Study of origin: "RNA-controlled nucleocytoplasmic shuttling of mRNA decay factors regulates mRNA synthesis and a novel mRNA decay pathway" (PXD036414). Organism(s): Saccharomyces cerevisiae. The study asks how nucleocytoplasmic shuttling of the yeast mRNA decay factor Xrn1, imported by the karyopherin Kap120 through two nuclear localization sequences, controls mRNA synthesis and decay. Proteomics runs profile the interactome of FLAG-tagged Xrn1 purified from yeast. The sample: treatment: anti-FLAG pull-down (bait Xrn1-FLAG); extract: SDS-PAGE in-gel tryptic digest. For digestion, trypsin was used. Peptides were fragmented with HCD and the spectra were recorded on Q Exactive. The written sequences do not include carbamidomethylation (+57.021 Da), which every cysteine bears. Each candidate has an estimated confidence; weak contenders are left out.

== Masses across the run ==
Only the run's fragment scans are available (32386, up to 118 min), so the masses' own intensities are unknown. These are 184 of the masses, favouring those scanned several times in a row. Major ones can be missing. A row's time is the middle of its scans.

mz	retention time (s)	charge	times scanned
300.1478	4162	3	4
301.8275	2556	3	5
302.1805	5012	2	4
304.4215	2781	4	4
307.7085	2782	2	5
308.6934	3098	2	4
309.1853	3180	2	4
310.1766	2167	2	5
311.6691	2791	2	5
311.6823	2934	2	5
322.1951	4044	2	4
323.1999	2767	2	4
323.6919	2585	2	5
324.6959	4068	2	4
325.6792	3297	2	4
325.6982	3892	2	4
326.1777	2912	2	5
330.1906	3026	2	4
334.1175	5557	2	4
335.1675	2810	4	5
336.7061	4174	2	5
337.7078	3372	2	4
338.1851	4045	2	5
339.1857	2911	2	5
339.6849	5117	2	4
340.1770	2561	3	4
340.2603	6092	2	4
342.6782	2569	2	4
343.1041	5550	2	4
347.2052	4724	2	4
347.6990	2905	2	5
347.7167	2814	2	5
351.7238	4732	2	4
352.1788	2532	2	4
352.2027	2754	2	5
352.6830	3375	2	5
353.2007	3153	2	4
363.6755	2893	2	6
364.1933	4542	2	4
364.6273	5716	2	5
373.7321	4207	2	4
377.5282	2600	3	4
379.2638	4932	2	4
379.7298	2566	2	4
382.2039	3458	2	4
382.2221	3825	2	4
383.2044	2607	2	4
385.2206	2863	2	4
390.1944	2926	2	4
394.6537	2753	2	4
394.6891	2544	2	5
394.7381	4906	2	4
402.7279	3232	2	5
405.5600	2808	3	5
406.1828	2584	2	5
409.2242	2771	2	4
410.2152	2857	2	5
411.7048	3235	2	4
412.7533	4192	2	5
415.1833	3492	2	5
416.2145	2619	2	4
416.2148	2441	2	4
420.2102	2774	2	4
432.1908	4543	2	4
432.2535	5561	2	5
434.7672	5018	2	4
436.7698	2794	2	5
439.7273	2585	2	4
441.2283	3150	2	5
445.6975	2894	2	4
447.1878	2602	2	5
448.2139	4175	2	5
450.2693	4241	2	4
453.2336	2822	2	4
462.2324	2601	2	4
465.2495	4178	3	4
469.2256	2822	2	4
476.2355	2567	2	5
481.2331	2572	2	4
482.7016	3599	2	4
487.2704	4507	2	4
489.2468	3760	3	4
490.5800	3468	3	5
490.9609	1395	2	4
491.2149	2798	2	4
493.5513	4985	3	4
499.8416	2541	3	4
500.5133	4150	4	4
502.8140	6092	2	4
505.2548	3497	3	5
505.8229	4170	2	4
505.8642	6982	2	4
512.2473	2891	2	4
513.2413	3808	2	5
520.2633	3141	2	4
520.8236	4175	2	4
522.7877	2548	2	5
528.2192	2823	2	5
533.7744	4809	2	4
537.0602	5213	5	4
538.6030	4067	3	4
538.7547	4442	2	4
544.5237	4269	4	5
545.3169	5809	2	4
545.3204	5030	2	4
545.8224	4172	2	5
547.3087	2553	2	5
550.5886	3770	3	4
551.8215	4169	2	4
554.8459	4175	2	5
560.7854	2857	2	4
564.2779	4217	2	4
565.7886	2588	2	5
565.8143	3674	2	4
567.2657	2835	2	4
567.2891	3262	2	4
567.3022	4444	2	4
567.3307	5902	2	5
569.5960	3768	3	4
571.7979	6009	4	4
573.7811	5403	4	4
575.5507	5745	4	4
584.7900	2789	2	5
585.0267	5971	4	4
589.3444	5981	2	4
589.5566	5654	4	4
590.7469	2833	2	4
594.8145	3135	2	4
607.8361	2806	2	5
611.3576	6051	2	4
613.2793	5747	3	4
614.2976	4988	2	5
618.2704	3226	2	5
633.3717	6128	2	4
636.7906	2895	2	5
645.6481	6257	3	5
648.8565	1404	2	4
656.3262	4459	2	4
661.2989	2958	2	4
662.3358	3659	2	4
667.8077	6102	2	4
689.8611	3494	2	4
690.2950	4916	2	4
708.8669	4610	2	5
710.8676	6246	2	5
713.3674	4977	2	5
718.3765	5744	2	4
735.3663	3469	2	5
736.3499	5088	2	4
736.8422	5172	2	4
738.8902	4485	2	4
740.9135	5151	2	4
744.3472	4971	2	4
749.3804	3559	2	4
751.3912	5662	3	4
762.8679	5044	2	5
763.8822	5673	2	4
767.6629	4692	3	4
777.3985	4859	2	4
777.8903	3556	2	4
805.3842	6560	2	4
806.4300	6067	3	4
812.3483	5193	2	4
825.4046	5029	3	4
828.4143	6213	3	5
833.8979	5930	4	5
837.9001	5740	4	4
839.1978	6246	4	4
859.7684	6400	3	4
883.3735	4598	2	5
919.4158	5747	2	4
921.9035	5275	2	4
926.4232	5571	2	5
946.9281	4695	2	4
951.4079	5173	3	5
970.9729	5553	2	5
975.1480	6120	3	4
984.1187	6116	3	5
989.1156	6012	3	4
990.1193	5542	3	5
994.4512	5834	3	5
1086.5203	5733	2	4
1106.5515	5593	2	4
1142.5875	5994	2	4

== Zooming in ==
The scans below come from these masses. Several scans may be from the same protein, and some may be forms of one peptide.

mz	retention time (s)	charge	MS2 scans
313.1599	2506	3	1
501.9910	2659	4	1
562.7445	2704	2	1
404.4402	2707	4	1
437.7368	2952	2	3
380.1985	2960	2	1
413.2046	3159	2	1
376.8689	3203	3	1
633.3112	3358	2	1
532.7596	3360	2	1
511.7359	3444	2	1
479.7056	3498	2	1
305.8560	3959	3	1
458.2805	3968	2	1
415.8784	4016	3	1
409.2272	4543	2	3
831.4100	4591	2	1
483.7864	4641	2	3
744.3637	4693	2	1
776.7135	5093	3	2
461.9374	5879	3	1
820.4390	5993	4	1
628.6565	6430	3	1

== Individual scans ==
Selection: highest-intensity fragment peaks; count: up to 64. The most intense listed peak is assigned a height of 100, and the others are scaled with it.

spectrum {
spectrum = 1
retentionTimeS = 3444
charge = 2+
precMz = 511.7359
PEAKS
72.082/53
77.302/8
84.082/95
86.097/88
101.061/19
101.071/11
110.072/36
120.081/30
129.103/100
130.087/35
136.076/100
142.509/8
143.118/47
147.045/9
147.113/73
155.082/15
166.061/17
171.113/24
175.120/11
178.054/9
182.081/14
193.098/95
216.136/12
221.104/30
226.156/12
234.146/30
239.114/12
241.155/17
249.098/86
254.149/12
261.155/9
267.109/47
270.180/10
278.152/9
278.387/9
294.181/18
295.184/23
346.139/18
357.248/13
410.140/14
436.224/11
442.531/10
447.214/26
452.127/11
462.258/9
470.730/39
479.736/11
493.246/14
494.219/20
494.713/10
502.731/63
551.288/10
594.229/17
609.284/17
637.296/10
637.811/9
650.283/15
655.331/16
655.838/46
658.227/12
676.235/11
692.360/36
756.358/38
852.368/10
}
Proposed sequence: EHFDM(+15.99)LSK 0.99
Ion assignments: {"y1-H2O": 129.103, "imm K-NH3": 84.082, "imm L/I": 86.097, "b2-H2O": 249.098, "y1": 147.113, "p-H2O^2+": 502.731, "b2": 267.109, "y6": 756.358, "imm H": 110.072, "y6-CH4SO": 692.360, "y1-NH3": 130.087, "imm F": 120.081, "y2": 234.146, "y7^2+": 447.214, "y5": 609.284, "internal FDM(+15.99)": 410.140, "b5-H2O": 658.227, "a2": 239.114, "y2-H2O": 216.136, "b5": 676.235, "p-CH4SO^2+": 479.736}

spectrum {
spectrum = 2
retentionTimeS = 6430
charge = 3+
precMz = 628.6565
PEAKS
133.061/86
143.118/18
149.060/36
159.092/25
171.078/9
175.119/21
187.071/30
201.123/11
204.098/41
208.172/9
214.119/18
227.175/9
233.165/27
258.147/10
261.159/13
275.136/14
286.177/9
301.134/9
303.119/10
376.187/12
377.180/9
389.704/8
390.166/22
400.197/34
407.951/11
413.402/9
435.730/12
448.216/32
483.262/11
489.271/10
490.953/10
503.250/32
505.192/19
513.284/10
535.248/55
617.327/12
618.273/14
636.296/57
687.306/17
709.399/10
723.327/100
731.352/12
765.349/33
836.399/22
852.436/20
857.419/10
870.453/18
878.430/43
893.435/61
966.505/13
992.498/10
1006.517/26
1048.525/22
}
Proposed sequence: LFDPYEILGISTSASDR 0.90
Ion assignments: {"y7": 723.327, "y9": 893.435, "b5": 636.296, "y5": 535.248, "b7": 878.430, "b6": 765.349, "internal PYEI": 503.250, "y4": 448.216, "a2": 233.165, "y10": 1006.517, "internal PYE": 390.166, "b9": 1048.525, "y1": 175.119, "internal DPYE": 505.192, "b2": 261.159, "b3": 376.187, "internal IS": 201.123, "internal GIS": 258.147, "internal IL": 227.175, "y3": 377.180}

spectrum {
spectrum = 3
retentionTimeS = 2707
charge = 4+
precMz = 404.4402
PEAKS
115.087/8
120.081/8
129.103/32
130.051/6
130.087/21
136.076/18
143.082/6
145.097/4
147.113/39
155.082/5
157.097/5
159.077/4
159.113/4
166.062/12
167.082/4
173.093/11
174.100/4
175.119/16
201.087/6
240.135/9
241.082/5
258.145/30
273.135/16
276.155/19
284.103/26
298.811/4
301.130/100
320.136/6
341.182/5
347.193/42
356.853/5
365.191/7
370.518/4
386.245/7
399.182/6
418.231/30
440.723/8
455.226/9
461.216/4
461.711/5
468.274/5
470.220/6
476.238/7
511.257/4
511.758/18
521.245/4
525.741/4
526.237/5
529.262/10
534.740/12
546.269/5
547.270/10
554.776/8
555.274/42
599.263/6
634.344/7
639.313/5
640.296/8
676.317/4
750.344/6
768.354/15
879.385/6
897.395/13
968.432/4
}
Proposed sequence: YHPDKNPSEEAAEK 0.99
Ion assignments: {"b2": 301.130, "y3": 347.193, "y1": 147.113, "y1-H2O": 129.103, "y2-H2O": 258.145, "y4": 418.231, "y1-NH3": 130.087, "y2": 276.155, "imm Y": 136.076, "a2": 273.135, "b9^2+": 534.740, "internal EA-CO": 173.093, "y5": 547.270, "y5-H2O": 529.262, "internal PDKN": 455.226, "internal AA-CO": 115.087, "b10^2+": 599.263, "internal EA": 201.087, "internal AA": 143.082, "b8^2+": 470.220, "internal PDK": 341.182, "b8-NH3^2+": 461.711, "internal PDKNPS": 639.313, "b9-H2O^2+": 525.741, "y6": 676.317, "y3^2+": 174.100, "b8-H2O^2+": 461.216}

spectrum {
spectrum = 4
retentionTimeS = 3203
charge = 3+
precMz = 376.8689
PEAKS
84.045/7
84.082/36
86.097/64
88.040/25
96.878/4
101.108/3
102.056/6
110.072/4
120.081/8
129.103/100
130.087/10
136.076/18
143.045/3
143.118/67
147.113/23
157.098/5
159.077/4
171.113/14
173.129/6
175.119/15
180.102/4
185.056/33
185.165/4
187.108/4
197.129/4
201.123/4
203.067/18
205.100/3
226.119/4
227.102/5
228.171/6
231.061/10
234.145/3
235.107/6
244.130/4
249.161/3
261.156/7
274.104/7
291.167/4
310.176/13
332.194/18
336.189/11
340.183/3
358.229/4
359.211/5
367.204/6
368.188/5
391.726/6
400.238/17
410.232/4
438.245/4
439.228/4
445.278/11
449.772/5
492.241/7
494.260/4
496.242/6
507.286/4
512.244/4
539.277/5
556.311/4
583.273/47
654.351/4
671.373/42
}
Proposed sequence: DDVKPELANK 0.99
Ion assignments: {"y1-H2O": 129.103, "imm L/I": 86.097, "y6": 671.373, "imm K-NH3": 84.082, "a1": 88.040, "y1": 147.113, "y3": 332.194, "a2": 203.067, "y7^2+": 400.238, "y6^2+": 336.189, "y4": 445.278, "b2": 231.061, "y1-NH3": 130.087, "y2": 261.156, "imm E-H2O": 84.045, "imm E": 102.056, "y7-NH3^2+": 391.726, "y8^2+": 449.772, "y9^2+": 507.286, "y5-H2O": 556.311, "y6-NH3": 654.351, "y2-NH3": 244.130, "imm K": 101.108}

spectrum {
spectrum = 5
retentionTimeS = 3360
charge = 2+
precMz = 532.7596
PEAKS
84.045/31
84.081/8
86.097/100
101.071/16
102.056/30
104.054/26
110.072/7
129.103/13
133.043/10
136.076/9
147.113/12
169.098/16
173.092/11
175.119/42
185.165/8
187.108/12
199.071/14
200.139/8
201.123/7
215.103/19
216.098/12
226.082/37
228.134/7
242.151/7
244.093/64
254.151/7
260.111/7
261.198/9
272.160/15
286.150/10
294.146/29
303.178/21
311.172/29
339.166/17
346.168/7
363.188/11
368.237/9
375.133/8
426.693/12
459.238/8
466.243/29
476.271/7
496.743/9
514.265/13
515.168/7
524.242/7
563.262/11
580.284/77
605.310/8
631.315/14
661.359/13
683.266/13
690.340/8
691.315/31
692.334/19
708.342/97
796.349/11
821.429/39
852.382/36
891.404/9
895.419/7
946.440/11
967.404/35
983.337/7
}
Proposed sequence: ENIQNYQR 0.99
Ion assignments: {"imm L/I": 86.097, "y5": 708.342, "y4": 580.284, "b2": 244.093, "y1": 175.119, "y6": 821.429, "b2-H2O": 226.082, "imm E-H2O": 84.045, "y5-NH3": 691.315, "a1": 102.056, "y3": 466.243, "y2": 303.178, "b3-H2O": 339.166, "imm Q": 101.071, "a2": 216.098, "y4-NH3": 563.262, "y2-NH3": 286.150, "imm Y": 136.076, "internal NI-CO": 200.139, "p-NH3^2+": 524.242, "internal NI": 228.134, "internal IQ": 242.151}
Further peaks fit a co-eluting peptide: VDCSELSEK (2+), giving y1 147.113, b2 215.103, y3 363.188, b3 375.133, y4 476.271, y5 605.310, y7 852.382, y8 967.404

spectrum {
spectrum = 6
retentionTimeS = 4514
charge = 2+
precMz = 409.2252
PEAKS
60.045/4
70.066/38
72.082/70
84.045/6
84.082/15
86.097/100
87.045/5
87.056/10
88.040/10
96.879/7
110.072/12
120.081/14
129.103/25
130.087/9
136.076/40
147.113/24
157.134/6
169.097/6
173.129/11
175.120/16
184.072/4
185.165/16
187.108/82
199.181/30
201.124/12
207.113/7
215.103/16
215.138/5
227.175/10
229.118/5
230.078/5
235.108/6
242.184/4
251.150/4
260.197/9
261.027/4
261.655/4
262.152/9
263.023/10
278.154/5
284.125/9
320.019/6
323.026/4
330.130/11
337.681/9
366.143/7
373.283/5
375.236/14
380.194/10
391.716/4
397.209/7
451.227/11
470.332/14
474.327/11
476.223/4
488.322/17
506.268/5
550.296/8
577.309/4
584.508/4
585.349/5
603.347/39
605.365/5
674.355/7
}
Proposed sequence: DVDLLSR 0.98
Ion assignments: {"imm L/I": 86.097, "a2": 187.108, "imm V": 72.082, "y5": 603.347, "internal LL-CO": 199.181, "y4": 488.322, "b2": 215.103, "y1": 175.120, "y3": 375.236, "internal LS": 201.124, "internal LS-CO": 173.129, "b3": 330.130, "internal LL": 227.175, "a1": 88.040, "y2": 262.152, "internal DL": 229.118, "imm S": 60.045}

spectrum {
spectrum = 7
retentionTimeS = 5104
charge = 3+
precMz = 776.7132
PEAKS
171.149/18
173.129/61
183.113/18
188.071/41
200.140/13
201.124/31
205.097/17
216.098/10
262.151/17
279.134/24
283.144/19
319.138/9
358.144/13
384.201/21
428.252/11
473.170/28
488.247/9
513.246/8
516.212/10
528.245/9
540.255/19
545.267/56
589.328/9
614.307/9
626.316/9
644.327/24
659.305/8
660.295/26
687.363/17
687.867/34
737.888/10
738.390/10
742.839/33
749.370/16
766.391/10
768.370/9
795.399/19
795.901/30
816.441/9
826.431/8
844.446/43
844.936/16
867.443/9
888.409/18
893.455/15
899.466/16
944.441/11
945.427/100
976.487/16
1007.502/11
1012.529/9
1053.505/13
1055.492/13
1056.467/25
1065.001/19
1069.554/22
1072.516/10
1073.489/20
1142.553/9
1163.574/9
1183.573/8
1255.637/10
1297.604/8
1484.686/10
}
Proposed sequence: no reliable match

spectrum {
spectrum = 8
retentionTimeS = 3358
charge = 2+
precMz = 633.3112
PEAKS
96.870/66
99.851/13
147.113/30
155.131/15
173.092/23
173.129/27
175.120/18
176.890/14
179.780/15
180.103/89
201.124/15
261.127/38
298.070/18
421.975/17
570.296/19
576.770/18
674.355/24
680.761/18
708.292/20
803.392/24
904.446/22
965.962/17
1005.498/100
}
Proposed sequence: IM(+15.99)TTESNNLAR 0.99
Ion assignments: {"y9": 1005.498, "b2": 261.127, "y6": 674.355, "y7": 803.392, "y8": 904.446, "y5-NH3": 570.296, "y1": 175.120, "y10^2+": 576.770}

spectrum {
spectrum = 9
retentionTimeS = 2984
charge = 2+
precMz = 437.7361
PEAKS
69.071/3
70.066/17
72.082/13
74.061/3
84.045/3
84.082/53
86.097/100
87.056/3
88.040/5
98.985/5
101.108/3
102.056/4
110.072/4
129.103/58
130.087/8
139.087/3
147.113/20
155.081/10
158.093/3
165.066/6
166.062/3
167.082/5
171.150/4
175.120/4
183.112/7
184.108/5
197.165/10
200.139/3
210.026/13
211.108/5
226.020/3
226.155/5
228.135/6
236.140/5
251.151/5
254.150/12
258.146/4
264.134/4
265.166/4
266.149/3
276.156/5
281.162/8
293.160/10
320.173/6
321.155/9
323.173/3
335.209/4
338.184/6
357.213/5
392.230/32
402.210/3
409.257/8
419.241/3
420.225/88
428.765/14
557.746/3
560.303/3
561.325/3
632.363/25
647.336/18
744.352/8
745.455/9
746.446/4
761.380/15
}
Proposed sequence: INSNDAIK 0.99
Ion assignments: {"imm L/I": 86.097, "y1-H2O": 129.103, "imm K-NH3": 84.082, "y1": 147.113, "y6": 647.336, "y7": 761.380, "y1-NH3": 130.087, "y7-NH3": 744.352, "b2": 228.135, "imm D": 88.040, "b2-NH3": 211.108, "imm K": 101.108, "imm N": 87.056, "y5": 560.303, "a2": 200.139}

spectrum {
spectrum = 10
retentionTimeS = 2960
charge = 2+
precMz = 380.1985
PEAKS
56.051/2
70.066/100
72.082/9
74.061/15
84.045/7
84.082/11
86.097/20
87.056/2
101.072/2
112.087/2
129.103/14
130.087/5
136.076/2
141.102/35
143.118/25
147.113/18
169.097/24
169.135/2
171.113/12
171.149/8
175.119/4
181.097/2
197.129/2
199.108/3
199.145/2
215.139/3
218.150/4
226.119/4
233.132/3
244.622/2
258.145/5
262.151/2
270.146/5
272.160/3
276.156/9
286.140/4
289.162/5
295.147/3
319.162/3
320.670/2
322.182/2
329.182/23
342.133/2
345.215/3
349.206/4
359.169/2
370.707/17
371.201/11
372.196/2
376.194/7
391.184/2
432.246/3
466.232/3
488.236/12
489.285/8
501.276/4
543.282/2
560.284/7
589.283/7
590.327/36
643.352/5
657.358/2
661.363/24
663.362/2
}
Proposed sequence: GLTPDEK 0.99
Ion assignments: {"imm P": 70.066, "a2": 143.118, "imm L/I": 86.097, "y1": 147.113, "imm T": 74.061, "y1-H2O": 129.103, "b2": 171.113, "y4": 488.236, "imm K-NH3": 84.082, "y2": 276.156, "y5": 589.283, "imm E-H2O": 84.045, "y1-NH3": 130.087, "y2-H2O": 258.145, "y5-H2O^2+": 286.140, "b5-H2O": 466.232, "internal TP": 199.108, "b3": 272.160, "internal LT": 215.139, "y5^2+": 295.147, "y3": 391.184, "y4^2+": 244.622, "internal LT-H2O": 197.129, "internal TP-H2O": 181.097}

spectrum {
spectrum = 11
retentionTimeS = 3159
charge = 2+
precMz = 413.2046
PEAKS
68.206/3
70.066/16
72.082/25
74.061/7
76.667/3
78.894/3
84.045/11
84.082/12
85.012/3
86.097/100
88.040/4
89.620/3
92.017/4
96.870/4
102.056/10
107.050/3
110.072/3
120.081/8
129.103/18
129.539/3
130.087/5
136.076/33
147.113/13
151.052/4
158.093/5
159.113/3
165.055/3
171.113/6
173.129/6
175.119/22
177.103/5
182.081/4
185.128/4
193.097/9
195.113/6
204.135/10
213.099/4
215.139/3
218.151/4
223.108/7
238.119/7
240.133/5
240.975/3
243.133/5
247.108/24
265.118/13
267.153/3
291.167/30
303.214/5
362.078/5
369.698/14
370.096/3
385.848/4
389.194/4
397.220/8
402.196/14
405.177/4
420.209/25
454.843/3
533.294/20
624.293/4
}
Proposed sequence: EYLESGK 0.80; EYIESGK 0.15
Mass alone cannot separate the I and L versions.
Ion assignments, assuming the first: {"imm L/I": 86.097, "imm Y": 136.076, "y3": 291.167, "y4": 420.209, "y5": 533.294, "y1-H2O": 129.103, "y4-H2O": 402.196, "a2": 265.118, "y1": 147.113, "imm K-NH3": 84.082, "imm E-H2O": 84.045, "a1": 102.056, "y2": 204.135, "internal LE": 243.133, "y1-NH3": 130.087, "y5^2+": 267.153, "internal LE-CO": 215.139}

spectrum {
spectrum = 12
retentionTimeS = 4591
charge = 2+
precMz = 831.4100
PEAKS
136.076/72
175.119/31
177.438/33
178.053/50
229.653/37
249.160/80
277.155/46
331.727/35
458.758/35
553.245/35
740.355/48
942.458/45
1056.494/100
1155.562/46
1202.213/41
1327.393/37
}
Proposed sequence: LYETVNTTSSIYDR 0.90
Ion assignments: {"y9": 1056.494, "a2": 249.160, "imm Y": 136.076, "y6": 740.355, "b2": 277.155, "y10": 1155.562, "y8": 942.458, "y1": 175.119}

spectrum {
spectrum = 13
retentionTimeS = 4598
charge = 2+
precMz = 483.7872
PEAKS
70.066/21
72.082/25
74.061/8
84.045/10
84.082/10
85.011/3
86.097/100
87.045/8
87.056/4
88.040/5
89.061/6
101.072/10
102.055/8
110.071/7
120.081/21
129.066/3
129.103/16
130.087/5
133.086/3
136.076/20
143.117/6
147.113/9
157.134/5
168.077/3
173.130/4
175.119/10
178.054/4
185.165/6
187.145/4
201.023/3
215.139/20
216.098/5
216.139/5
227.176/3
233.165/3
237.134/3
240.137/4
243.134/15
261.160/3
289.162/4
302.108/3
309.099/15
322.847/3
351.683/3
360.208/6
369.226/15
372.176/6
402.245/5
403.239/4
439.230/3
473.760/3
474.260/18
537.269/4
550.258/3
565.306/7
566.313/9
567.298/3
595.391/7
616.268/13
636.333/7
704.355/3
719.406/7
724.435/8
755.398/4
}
Proposed sequence: LEEILPPR 0.90
Ion assignments: {"imm L/I": 86.097, "imm P": 70.066, "a2": 215.139, "b2": 243.134, "y3": 369.226, "y1": 175.119, "imm E-H2O": 84.045, "y6": 724.435, "imm E": 102.055, "y5": 595.391, "b3": 372.176}

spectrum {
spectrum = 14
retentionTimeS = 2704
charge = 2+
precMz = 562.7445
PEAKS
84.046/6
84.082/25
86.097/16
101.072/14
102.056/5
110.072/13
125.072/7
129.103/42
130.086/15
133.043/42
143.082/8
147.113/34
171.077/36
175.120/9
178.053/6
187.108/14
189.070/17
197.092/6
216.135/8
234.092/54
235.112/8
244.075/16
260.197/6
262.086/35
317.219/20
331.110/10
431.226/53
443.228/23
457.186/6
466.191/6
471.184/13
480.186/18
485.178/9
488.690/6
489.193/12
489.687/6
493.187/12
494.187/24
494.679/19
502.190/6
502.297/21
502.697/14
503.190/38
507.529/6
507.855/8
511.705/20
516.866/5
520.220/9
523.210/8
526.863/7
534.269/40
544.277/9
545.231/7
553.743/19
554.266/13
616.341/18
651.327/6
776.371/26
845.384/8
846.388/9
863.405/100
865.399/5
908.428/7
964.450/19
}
Proposed sequence: CTSCNGQGIK 0.99
Ion assignments: {"y8": 863.405, "a2": 234.092, "a1": 133.043, "y1-H2O": 129.103, "b2": 262.086, "y1": 147.113, "y7": 776.371, "imm K-NH3": 84.082, "y5": 502.297, "y3": 317.219, "p-H2O^2+": 553.743, "y9": 964.450, "y6": 616.341, "imm L/I": 86.097, "b2-H2O": 244.075, "y1-NH3": 130.086, "imm Q": 101.072, "b3-H2O": 331.110, "y8-NH3": 846.388, "y8-H2O": 845.384, "imm Q-NH3": 84.046, "y2": 260.197}

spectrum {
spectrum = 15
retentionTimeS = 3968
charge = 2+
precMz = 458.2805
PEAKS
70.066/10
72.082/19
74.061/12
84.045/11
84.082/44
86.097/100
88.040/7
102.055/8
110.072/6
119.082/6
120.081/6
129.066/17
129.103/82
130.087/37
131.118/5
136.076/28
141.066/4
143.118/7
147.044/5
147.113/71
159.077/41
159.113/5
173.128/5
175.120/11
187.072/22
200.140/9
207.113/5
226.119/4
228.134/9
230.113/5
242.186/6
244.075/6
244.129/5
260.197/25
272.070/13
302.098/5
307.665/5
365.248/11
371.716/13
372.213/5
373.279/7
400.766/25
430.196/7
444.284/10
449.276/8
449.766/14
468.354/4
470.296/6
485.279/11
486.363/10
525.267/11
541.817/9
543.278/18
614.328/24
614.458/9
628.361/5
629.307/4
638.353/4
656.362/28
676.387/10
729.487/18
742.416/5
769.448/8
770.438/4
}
Proposed sequence: DADKLIIK 0.99
Ion assignments: {"imm L/I": 86.097, "y1-H2O": 129.103, "y1": 147.113, "imm K-NH3": 84.082, "a2": 159.077, "y1-NH3": 130.087, "b6": 656.362, "y7^2+": 400.766, "y2": 260.197, "b2": 187.072, "y6": 729.487, "b5": 543.278, "p-NH3^2+": 449.766, "b5-H2O": 525.267, "y6^2+": 365.248, "y4": 486.363, "y5": 614.458, "b7": 769.448, "p-H2O^2+": 449.276, "a1": 88.040, "b4": 430.196, "y3": 373.279, "internal DKLI": 470.296, "y2-H2O": 242.186, "internal DK": 244.129, "b3": 302.098, "b6-H2O": 638.353, "y4-H2O": 468.354}

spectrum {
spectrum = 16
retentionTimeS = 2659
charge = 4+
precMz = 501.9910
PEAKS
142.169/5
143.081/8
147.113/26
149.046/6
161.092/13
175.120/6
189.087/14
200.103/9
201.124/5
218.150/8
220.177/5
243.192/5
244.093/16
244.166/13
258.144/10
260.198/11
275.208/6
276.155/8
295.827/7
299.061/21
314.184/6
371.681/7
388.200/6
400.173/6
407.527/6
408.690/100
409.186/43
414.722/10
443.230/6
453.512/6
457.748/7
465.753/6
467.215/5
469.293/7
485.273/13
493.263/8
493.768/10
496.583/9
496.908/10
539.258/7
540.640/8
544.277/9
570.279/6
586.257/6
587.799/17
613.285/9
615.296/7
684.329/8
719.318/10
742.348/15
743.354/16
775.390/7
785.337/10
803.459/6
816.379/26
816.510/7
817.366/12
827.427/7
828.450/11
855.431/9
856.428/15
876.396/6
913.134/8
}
Proposed sequence: QLAQDQM(+15.99)STTGSNSAGHKK 0.90
Ion assignments: {"y1": 147.113, "y12^2+": 587.799, "y8^2+": 414.722, "y11^2+": 544.277, "b6": 684.329, "y4": 469.293, "y9^3+": 295.827, "y9^2+": 443.230, "y2": 275.208, "y6^2+": 314.184}

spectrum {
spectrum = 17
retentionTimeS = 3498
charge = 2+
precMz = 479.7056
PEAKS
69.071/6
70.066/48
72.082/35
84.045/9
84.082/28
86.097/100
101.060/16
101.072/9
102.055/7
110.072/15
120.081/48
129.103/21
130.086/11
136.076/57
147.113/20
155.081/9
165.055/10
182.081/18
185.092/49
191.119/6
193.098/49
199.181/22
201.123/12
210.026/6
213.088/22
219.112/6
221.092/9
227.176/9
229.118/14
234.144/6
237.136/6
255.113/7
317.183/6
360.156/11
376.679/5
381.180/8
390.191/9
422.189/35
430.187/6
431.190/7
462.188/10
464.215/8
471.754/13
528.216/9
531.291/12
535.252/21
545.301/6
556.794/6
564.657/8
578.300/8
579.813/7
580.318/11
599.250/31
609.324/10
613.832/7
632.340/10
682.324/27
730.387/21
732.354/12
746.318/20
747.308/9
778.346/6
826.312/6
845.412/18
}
Proposed sequence: DPFAM(+15.99)M(+15.99)SK 0.99
Ion assignments: {"a2": 185.092, "imm P": 70.066, "imm F": 120.081, "y7^2+": 422.189, "y5": 599.250, "imm K-NH3": 84.082, "y6-CH4SO": 682.324, "b2": 213.088, "y1-H2O": 129.103, "y5-CH4SO": 535.252, "y1": 147.113, "y6": 746.318, "y1-NH3": 130.086, "b3": 360.156, "y7-CH4SO^2+": 390.191, "y4": 528.216, "y3": 381.180, "y4-CH4SO": 464.215, "b4": 431.190, "y3-CH4SO": 317.183, "y2": 234.144}

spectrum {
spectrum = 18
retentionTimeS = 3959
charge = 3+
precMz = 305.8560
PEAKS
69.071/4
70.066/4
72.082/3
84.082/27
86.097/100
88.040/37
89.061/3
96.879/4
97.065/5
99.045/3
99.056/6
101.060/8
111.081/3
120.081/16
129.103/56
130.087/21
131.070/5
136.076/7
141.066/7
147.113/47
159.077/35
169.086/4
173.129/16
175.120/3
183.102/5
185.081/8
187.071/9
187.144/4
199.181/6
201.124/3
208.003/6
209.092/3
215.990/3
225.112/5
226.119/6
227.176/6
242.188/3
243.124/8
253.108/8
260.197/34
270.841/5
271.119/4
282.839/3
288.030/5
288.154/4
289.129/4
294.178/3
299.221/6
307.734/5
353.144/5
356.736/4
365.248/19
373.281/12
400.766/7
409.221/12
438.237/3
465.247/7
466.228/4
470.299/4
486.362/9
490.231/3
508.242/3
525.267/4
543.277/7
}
Same neutral mass as scan 15, in a different charge state and at about the same time. Shared peaks include scan 15's b2, b5, y1, y2, y3, y4, y6^2+ and y7^2+.
Proposed sequence: DADKLIIK 0.99
Ion assignments: {"imm L/I": 86.097, "y1-H2O": 129.103, "y1": 147.113, "a1": 88.040, "a2": 159.077, "y2": 260.197, "imm K-NH3": 84.082, "y1-NH3": 130.087, "y6^2+": 365.248, "y3": 373.281, "b2": 187.071, "y4": 486.362, "y7^2+": 400.766, "b5": 543.277, "internal LI": 227.176, "internal LI-CO": 199.181, "y5-NH3^2+": 299.221, "y5^2+": 307.734, "b5-H2O": 525.267, "y6-NH3^2+": 356.736, "internal DKLI": 470.299, "y3^2+": 187.144, "y2-H2O": 242.188}

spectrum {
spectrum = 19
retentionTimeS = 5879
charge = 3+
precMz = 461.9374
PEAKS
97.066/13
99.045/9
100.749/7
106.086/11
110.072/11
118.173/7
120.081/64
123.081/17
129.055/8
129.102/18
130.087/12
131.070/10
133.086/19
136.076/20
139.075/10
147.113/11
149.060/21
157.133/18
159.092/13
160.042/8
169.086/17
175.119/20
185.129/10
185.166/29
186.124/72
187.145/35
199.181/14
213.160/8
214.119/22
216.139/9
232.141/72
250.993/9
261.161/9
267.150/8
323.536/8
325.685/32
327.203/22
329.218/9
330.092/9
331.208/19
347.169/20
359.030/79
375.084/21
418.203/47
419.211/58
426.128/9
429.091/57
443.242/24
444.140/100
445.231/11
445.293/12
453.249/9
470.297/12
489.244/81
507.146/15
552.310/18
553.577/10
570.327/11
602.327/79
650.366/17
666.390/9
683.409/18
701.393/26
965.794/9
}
Proposed sequence: NVIVSGIVLAADGR 0.99
Ion assignments: {"y5": 489.244, "y6": 602.327, "a2": 186.124, "y2": 232.141, "y4": 418.203, "y7": 701.393, "b3": 327.203, "b2": 214.119, "y1": 175.119, "y3": 347.169, "b7": 683.409, "b6-H2O": 552.310, "b6": 570.327, "b7-NH3": 666.390}

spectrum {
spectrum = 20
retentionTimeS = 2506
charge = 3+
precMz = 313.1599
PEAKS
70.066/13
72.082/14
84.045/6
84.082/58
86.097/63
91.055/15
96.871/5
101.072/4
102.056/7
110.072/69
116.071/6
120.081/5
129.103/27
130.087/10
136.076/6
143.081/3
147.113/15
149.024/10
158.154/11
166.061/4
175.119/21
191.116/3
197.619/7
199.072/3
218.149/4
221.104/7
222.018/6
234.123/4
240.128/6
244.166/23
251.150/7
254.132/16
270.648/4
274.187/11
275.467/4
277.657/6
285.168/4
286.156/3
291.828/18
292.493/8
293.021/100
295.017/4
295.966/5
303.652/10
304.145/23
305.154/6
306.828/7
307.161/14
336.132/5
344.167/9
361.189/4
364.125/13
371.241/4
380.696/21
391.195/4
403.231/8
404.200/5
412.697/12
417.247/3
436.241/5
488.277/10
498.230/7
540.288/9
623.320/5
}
Proposed sequence: LHM(+15.99)HEVR 0.99
Ion assignments: {"imm H": 110.072, "imm L/I": 86.097, "y1": 175.119, "y6-CH4SO^2+": 380.696, "p-CH4SO^3+": 291.828, "p-H2O^3+": 307.161, "imm V": 72.082, "y6^2+": 412.697, "y2": 274.187, "y5^2+": 344.167, "y4": 540.288, "y3": 403.231, "imm E": 102.056, "b2": 251.150, "imm E-H2O": 84.045, "y6^3+": 275.467, "y4^2+": 270.648}

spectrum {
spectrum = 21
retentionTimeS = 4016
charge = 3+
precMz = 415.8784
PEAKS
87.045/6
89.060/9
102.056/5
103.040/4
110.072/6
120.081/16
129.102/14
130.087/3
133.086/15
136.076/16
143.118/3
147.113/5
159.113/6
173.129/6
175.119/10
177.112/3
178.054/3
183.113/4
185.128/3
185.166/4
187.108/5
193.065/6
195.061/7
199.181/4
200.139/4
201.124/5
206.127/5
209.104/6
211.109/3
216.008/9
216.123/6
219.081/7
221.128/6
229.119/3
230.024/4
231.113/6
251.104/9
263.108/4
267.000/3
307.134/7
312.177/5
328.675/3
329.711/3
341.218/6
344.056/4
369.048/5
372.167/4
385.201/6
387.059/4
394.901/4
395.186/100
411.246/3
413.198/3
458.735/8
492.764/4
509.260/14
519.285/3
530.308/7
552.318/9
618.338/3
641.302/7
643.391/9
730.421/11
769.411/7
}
Proposed sequence: (+42.01)-SVTFKDDVHR 0.99
Ion assignments: {"imm F": 120.081, "y8^2+": 509.260, "y1": 175.119, "y7^2+": 458.735, "y5": 641.302, "y6^2+": 385.201, "imm H": 110.072, "a2": 201.124, "y3^2+": 206.127, "a1": 102.056, "y2": 312.177, "y3": 411.246, "b2": 229.119, "b2-H2O": 211.109}

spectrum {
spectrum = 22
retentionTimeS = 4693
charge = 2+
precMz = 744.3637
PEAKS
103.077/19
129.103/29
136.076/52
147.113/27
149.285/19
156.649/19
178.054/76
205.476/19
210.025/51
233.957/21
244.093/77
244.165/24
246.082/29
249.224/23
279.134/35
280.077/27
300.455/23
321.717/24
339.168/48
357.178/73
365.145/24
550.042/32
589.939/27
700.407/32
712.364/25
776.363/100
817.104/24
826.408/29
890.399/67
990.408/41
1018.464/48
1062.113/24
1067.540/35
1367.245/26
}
Proposed sequence: ENILQNPDM(+15.99)EIR 0.90
Ion assignments: {"y6": 776.363, "b2": 244.093, "b3": 357.178, "y7": 890.399, "y8": 1018.464, "b3-H2O": 339.168, "y7-CH4SO": 826.408, "b6": 712.364}

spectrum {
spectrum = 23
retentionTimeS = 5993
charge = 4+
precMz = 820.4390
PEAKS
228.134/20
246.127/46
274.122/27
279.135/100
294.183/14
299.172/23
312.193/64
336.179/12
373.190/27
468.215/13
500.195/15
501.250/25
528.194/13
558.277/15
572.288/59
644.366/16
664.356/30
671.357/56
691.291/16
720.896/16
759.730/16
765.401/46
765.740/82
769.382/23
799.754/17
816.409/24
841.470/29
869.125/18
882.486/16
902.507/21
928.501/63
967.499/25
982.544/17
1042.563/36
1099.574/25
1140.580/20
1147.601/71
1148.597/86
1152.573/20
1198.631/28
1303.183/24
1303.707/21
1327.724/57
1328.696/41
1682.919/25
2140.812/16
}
Proposed sequence: CIVQAVPLTPNCQILQLPNVDKEHFITK selected as M+3 0.65; CIVQAVPLTPN(+0.98)CQILQLPNVDKEHFITK selected as M+2 0.15; CIVQAVPLTPNCQ(+0.98)ILQLPNVDKEHFITK selected as M+2 0.05; another sequence or form 0.15
Deamidation and a 13C precursor both add about 1 Da.
Ion assignments, assuming the first: {"y19^3+ isotope": 765.740, "y19^2+": 1147.601, "internal PLT": 312.193, "b5": 572.288, "y11": 1327.724, "b6": 671.357, "a2": 246.127, "y19^3+": 765.401, "y11^2+": 664.356, "y14^2+": 841.470, "b2": 274.122, "b3": 373.190, "y9-NH3": 1099.574, "b4": 501.250, "y22^2+": 1303.183, "internal VQA": 299.172, "y7": 902.507, "internal VQ": 228.134, "y22^3+": 869.125, "b9": 982.544, "y12^2+": 720.896, "internal PNCQ": 500.195, "internal PLT-H2O": 294.183}

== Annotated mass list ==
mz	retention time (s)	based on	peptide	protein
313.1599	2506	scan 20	LHM(+15.99)HEVR	CLU1
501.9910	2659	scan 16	QLAQDQM(+15.99)STTGSNSAGHKK	CLU1
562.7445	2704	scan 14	CTSCNGQGIK	YDJ1
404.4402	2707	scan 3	YHPDKNPSEEAAEK	YDJ1
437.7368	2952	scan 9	INSNDAIK	SEC63
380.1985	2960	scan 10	GLTPDEK	SEC63
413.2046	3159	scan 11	EYLESGK (I or L uncertain)	ILS1 (or a close relative)
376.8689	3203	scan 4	DDVKPELANK	CLU1
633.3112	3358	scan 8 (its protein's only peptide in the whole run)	IM(+15.99)TTESNNLAR	COG8 (rests on one peptide)
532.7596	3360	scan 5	ENIQNYQR	MKT1
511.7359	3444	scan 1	EHFDM(+15.99)LSK	ILS1
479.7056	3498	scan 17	DPFAM(+15.99)M(+15.99)SK	SEC63
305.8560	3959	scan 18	DADKLIIK	ILS1
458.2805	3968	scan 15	DADKLIIK	ILS1
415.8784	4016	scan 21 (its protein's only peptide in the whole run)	(+42.01)-SVTFKDDVHR	RKM3 (rests on one peptide)
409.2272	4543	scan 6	DVDLLSR	GPH1
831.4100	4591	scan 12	LYETVNTTSSIYDR	SEC6
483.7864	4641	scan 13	LEEILPPR	YDJ1
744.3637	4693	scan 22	ENILQNPDM(+15.99)EIR	SEC15
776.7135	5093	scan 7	unassigned	-
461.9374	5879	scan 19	NVIVSGIVLAADGR	ILS1
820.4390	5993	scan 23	CIVQAVPLTPNCQILQLPNVDKEHFITK selected as M+3 (uncertain)	SEC63
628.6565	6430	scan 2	LFDPYEILGISTSASDR	SEC63

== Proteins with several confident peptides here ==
- Scans 1, 11, 15, 18 and 19: 4 peptides of Isoleucine--tRNA ligase, cytoplasmic (ILS1, P09436). These scans cover residues 373-380, 588-601, 928-934 and 1029-1036 of its 1072 residues. 1 of the peptides could also come from a close relative.
- Scans 2, 9, 10, 17 and 23: 5 peptides of Protein translocation protein SEC63 (SEC63, P14906). These scans cover residues 110-117, 123-139, 160-166, 358-385 and 486-493 of its 663 residues.
- Scans 3, 13 and 14: 3 peptides of Mitochondrial protein import protein MAS5 (YDJ1, P25491). These scans cover residues 33-46, 159-168 and 349-356 of its 409 residues.
- Scans 4, 16 and 20: 3 peptides of Clustered mitochondria protein 1 (CLU1, Q03690). These scans cover residues 466-472, 1211-1229 and 1237-1246 of its 1277 residues.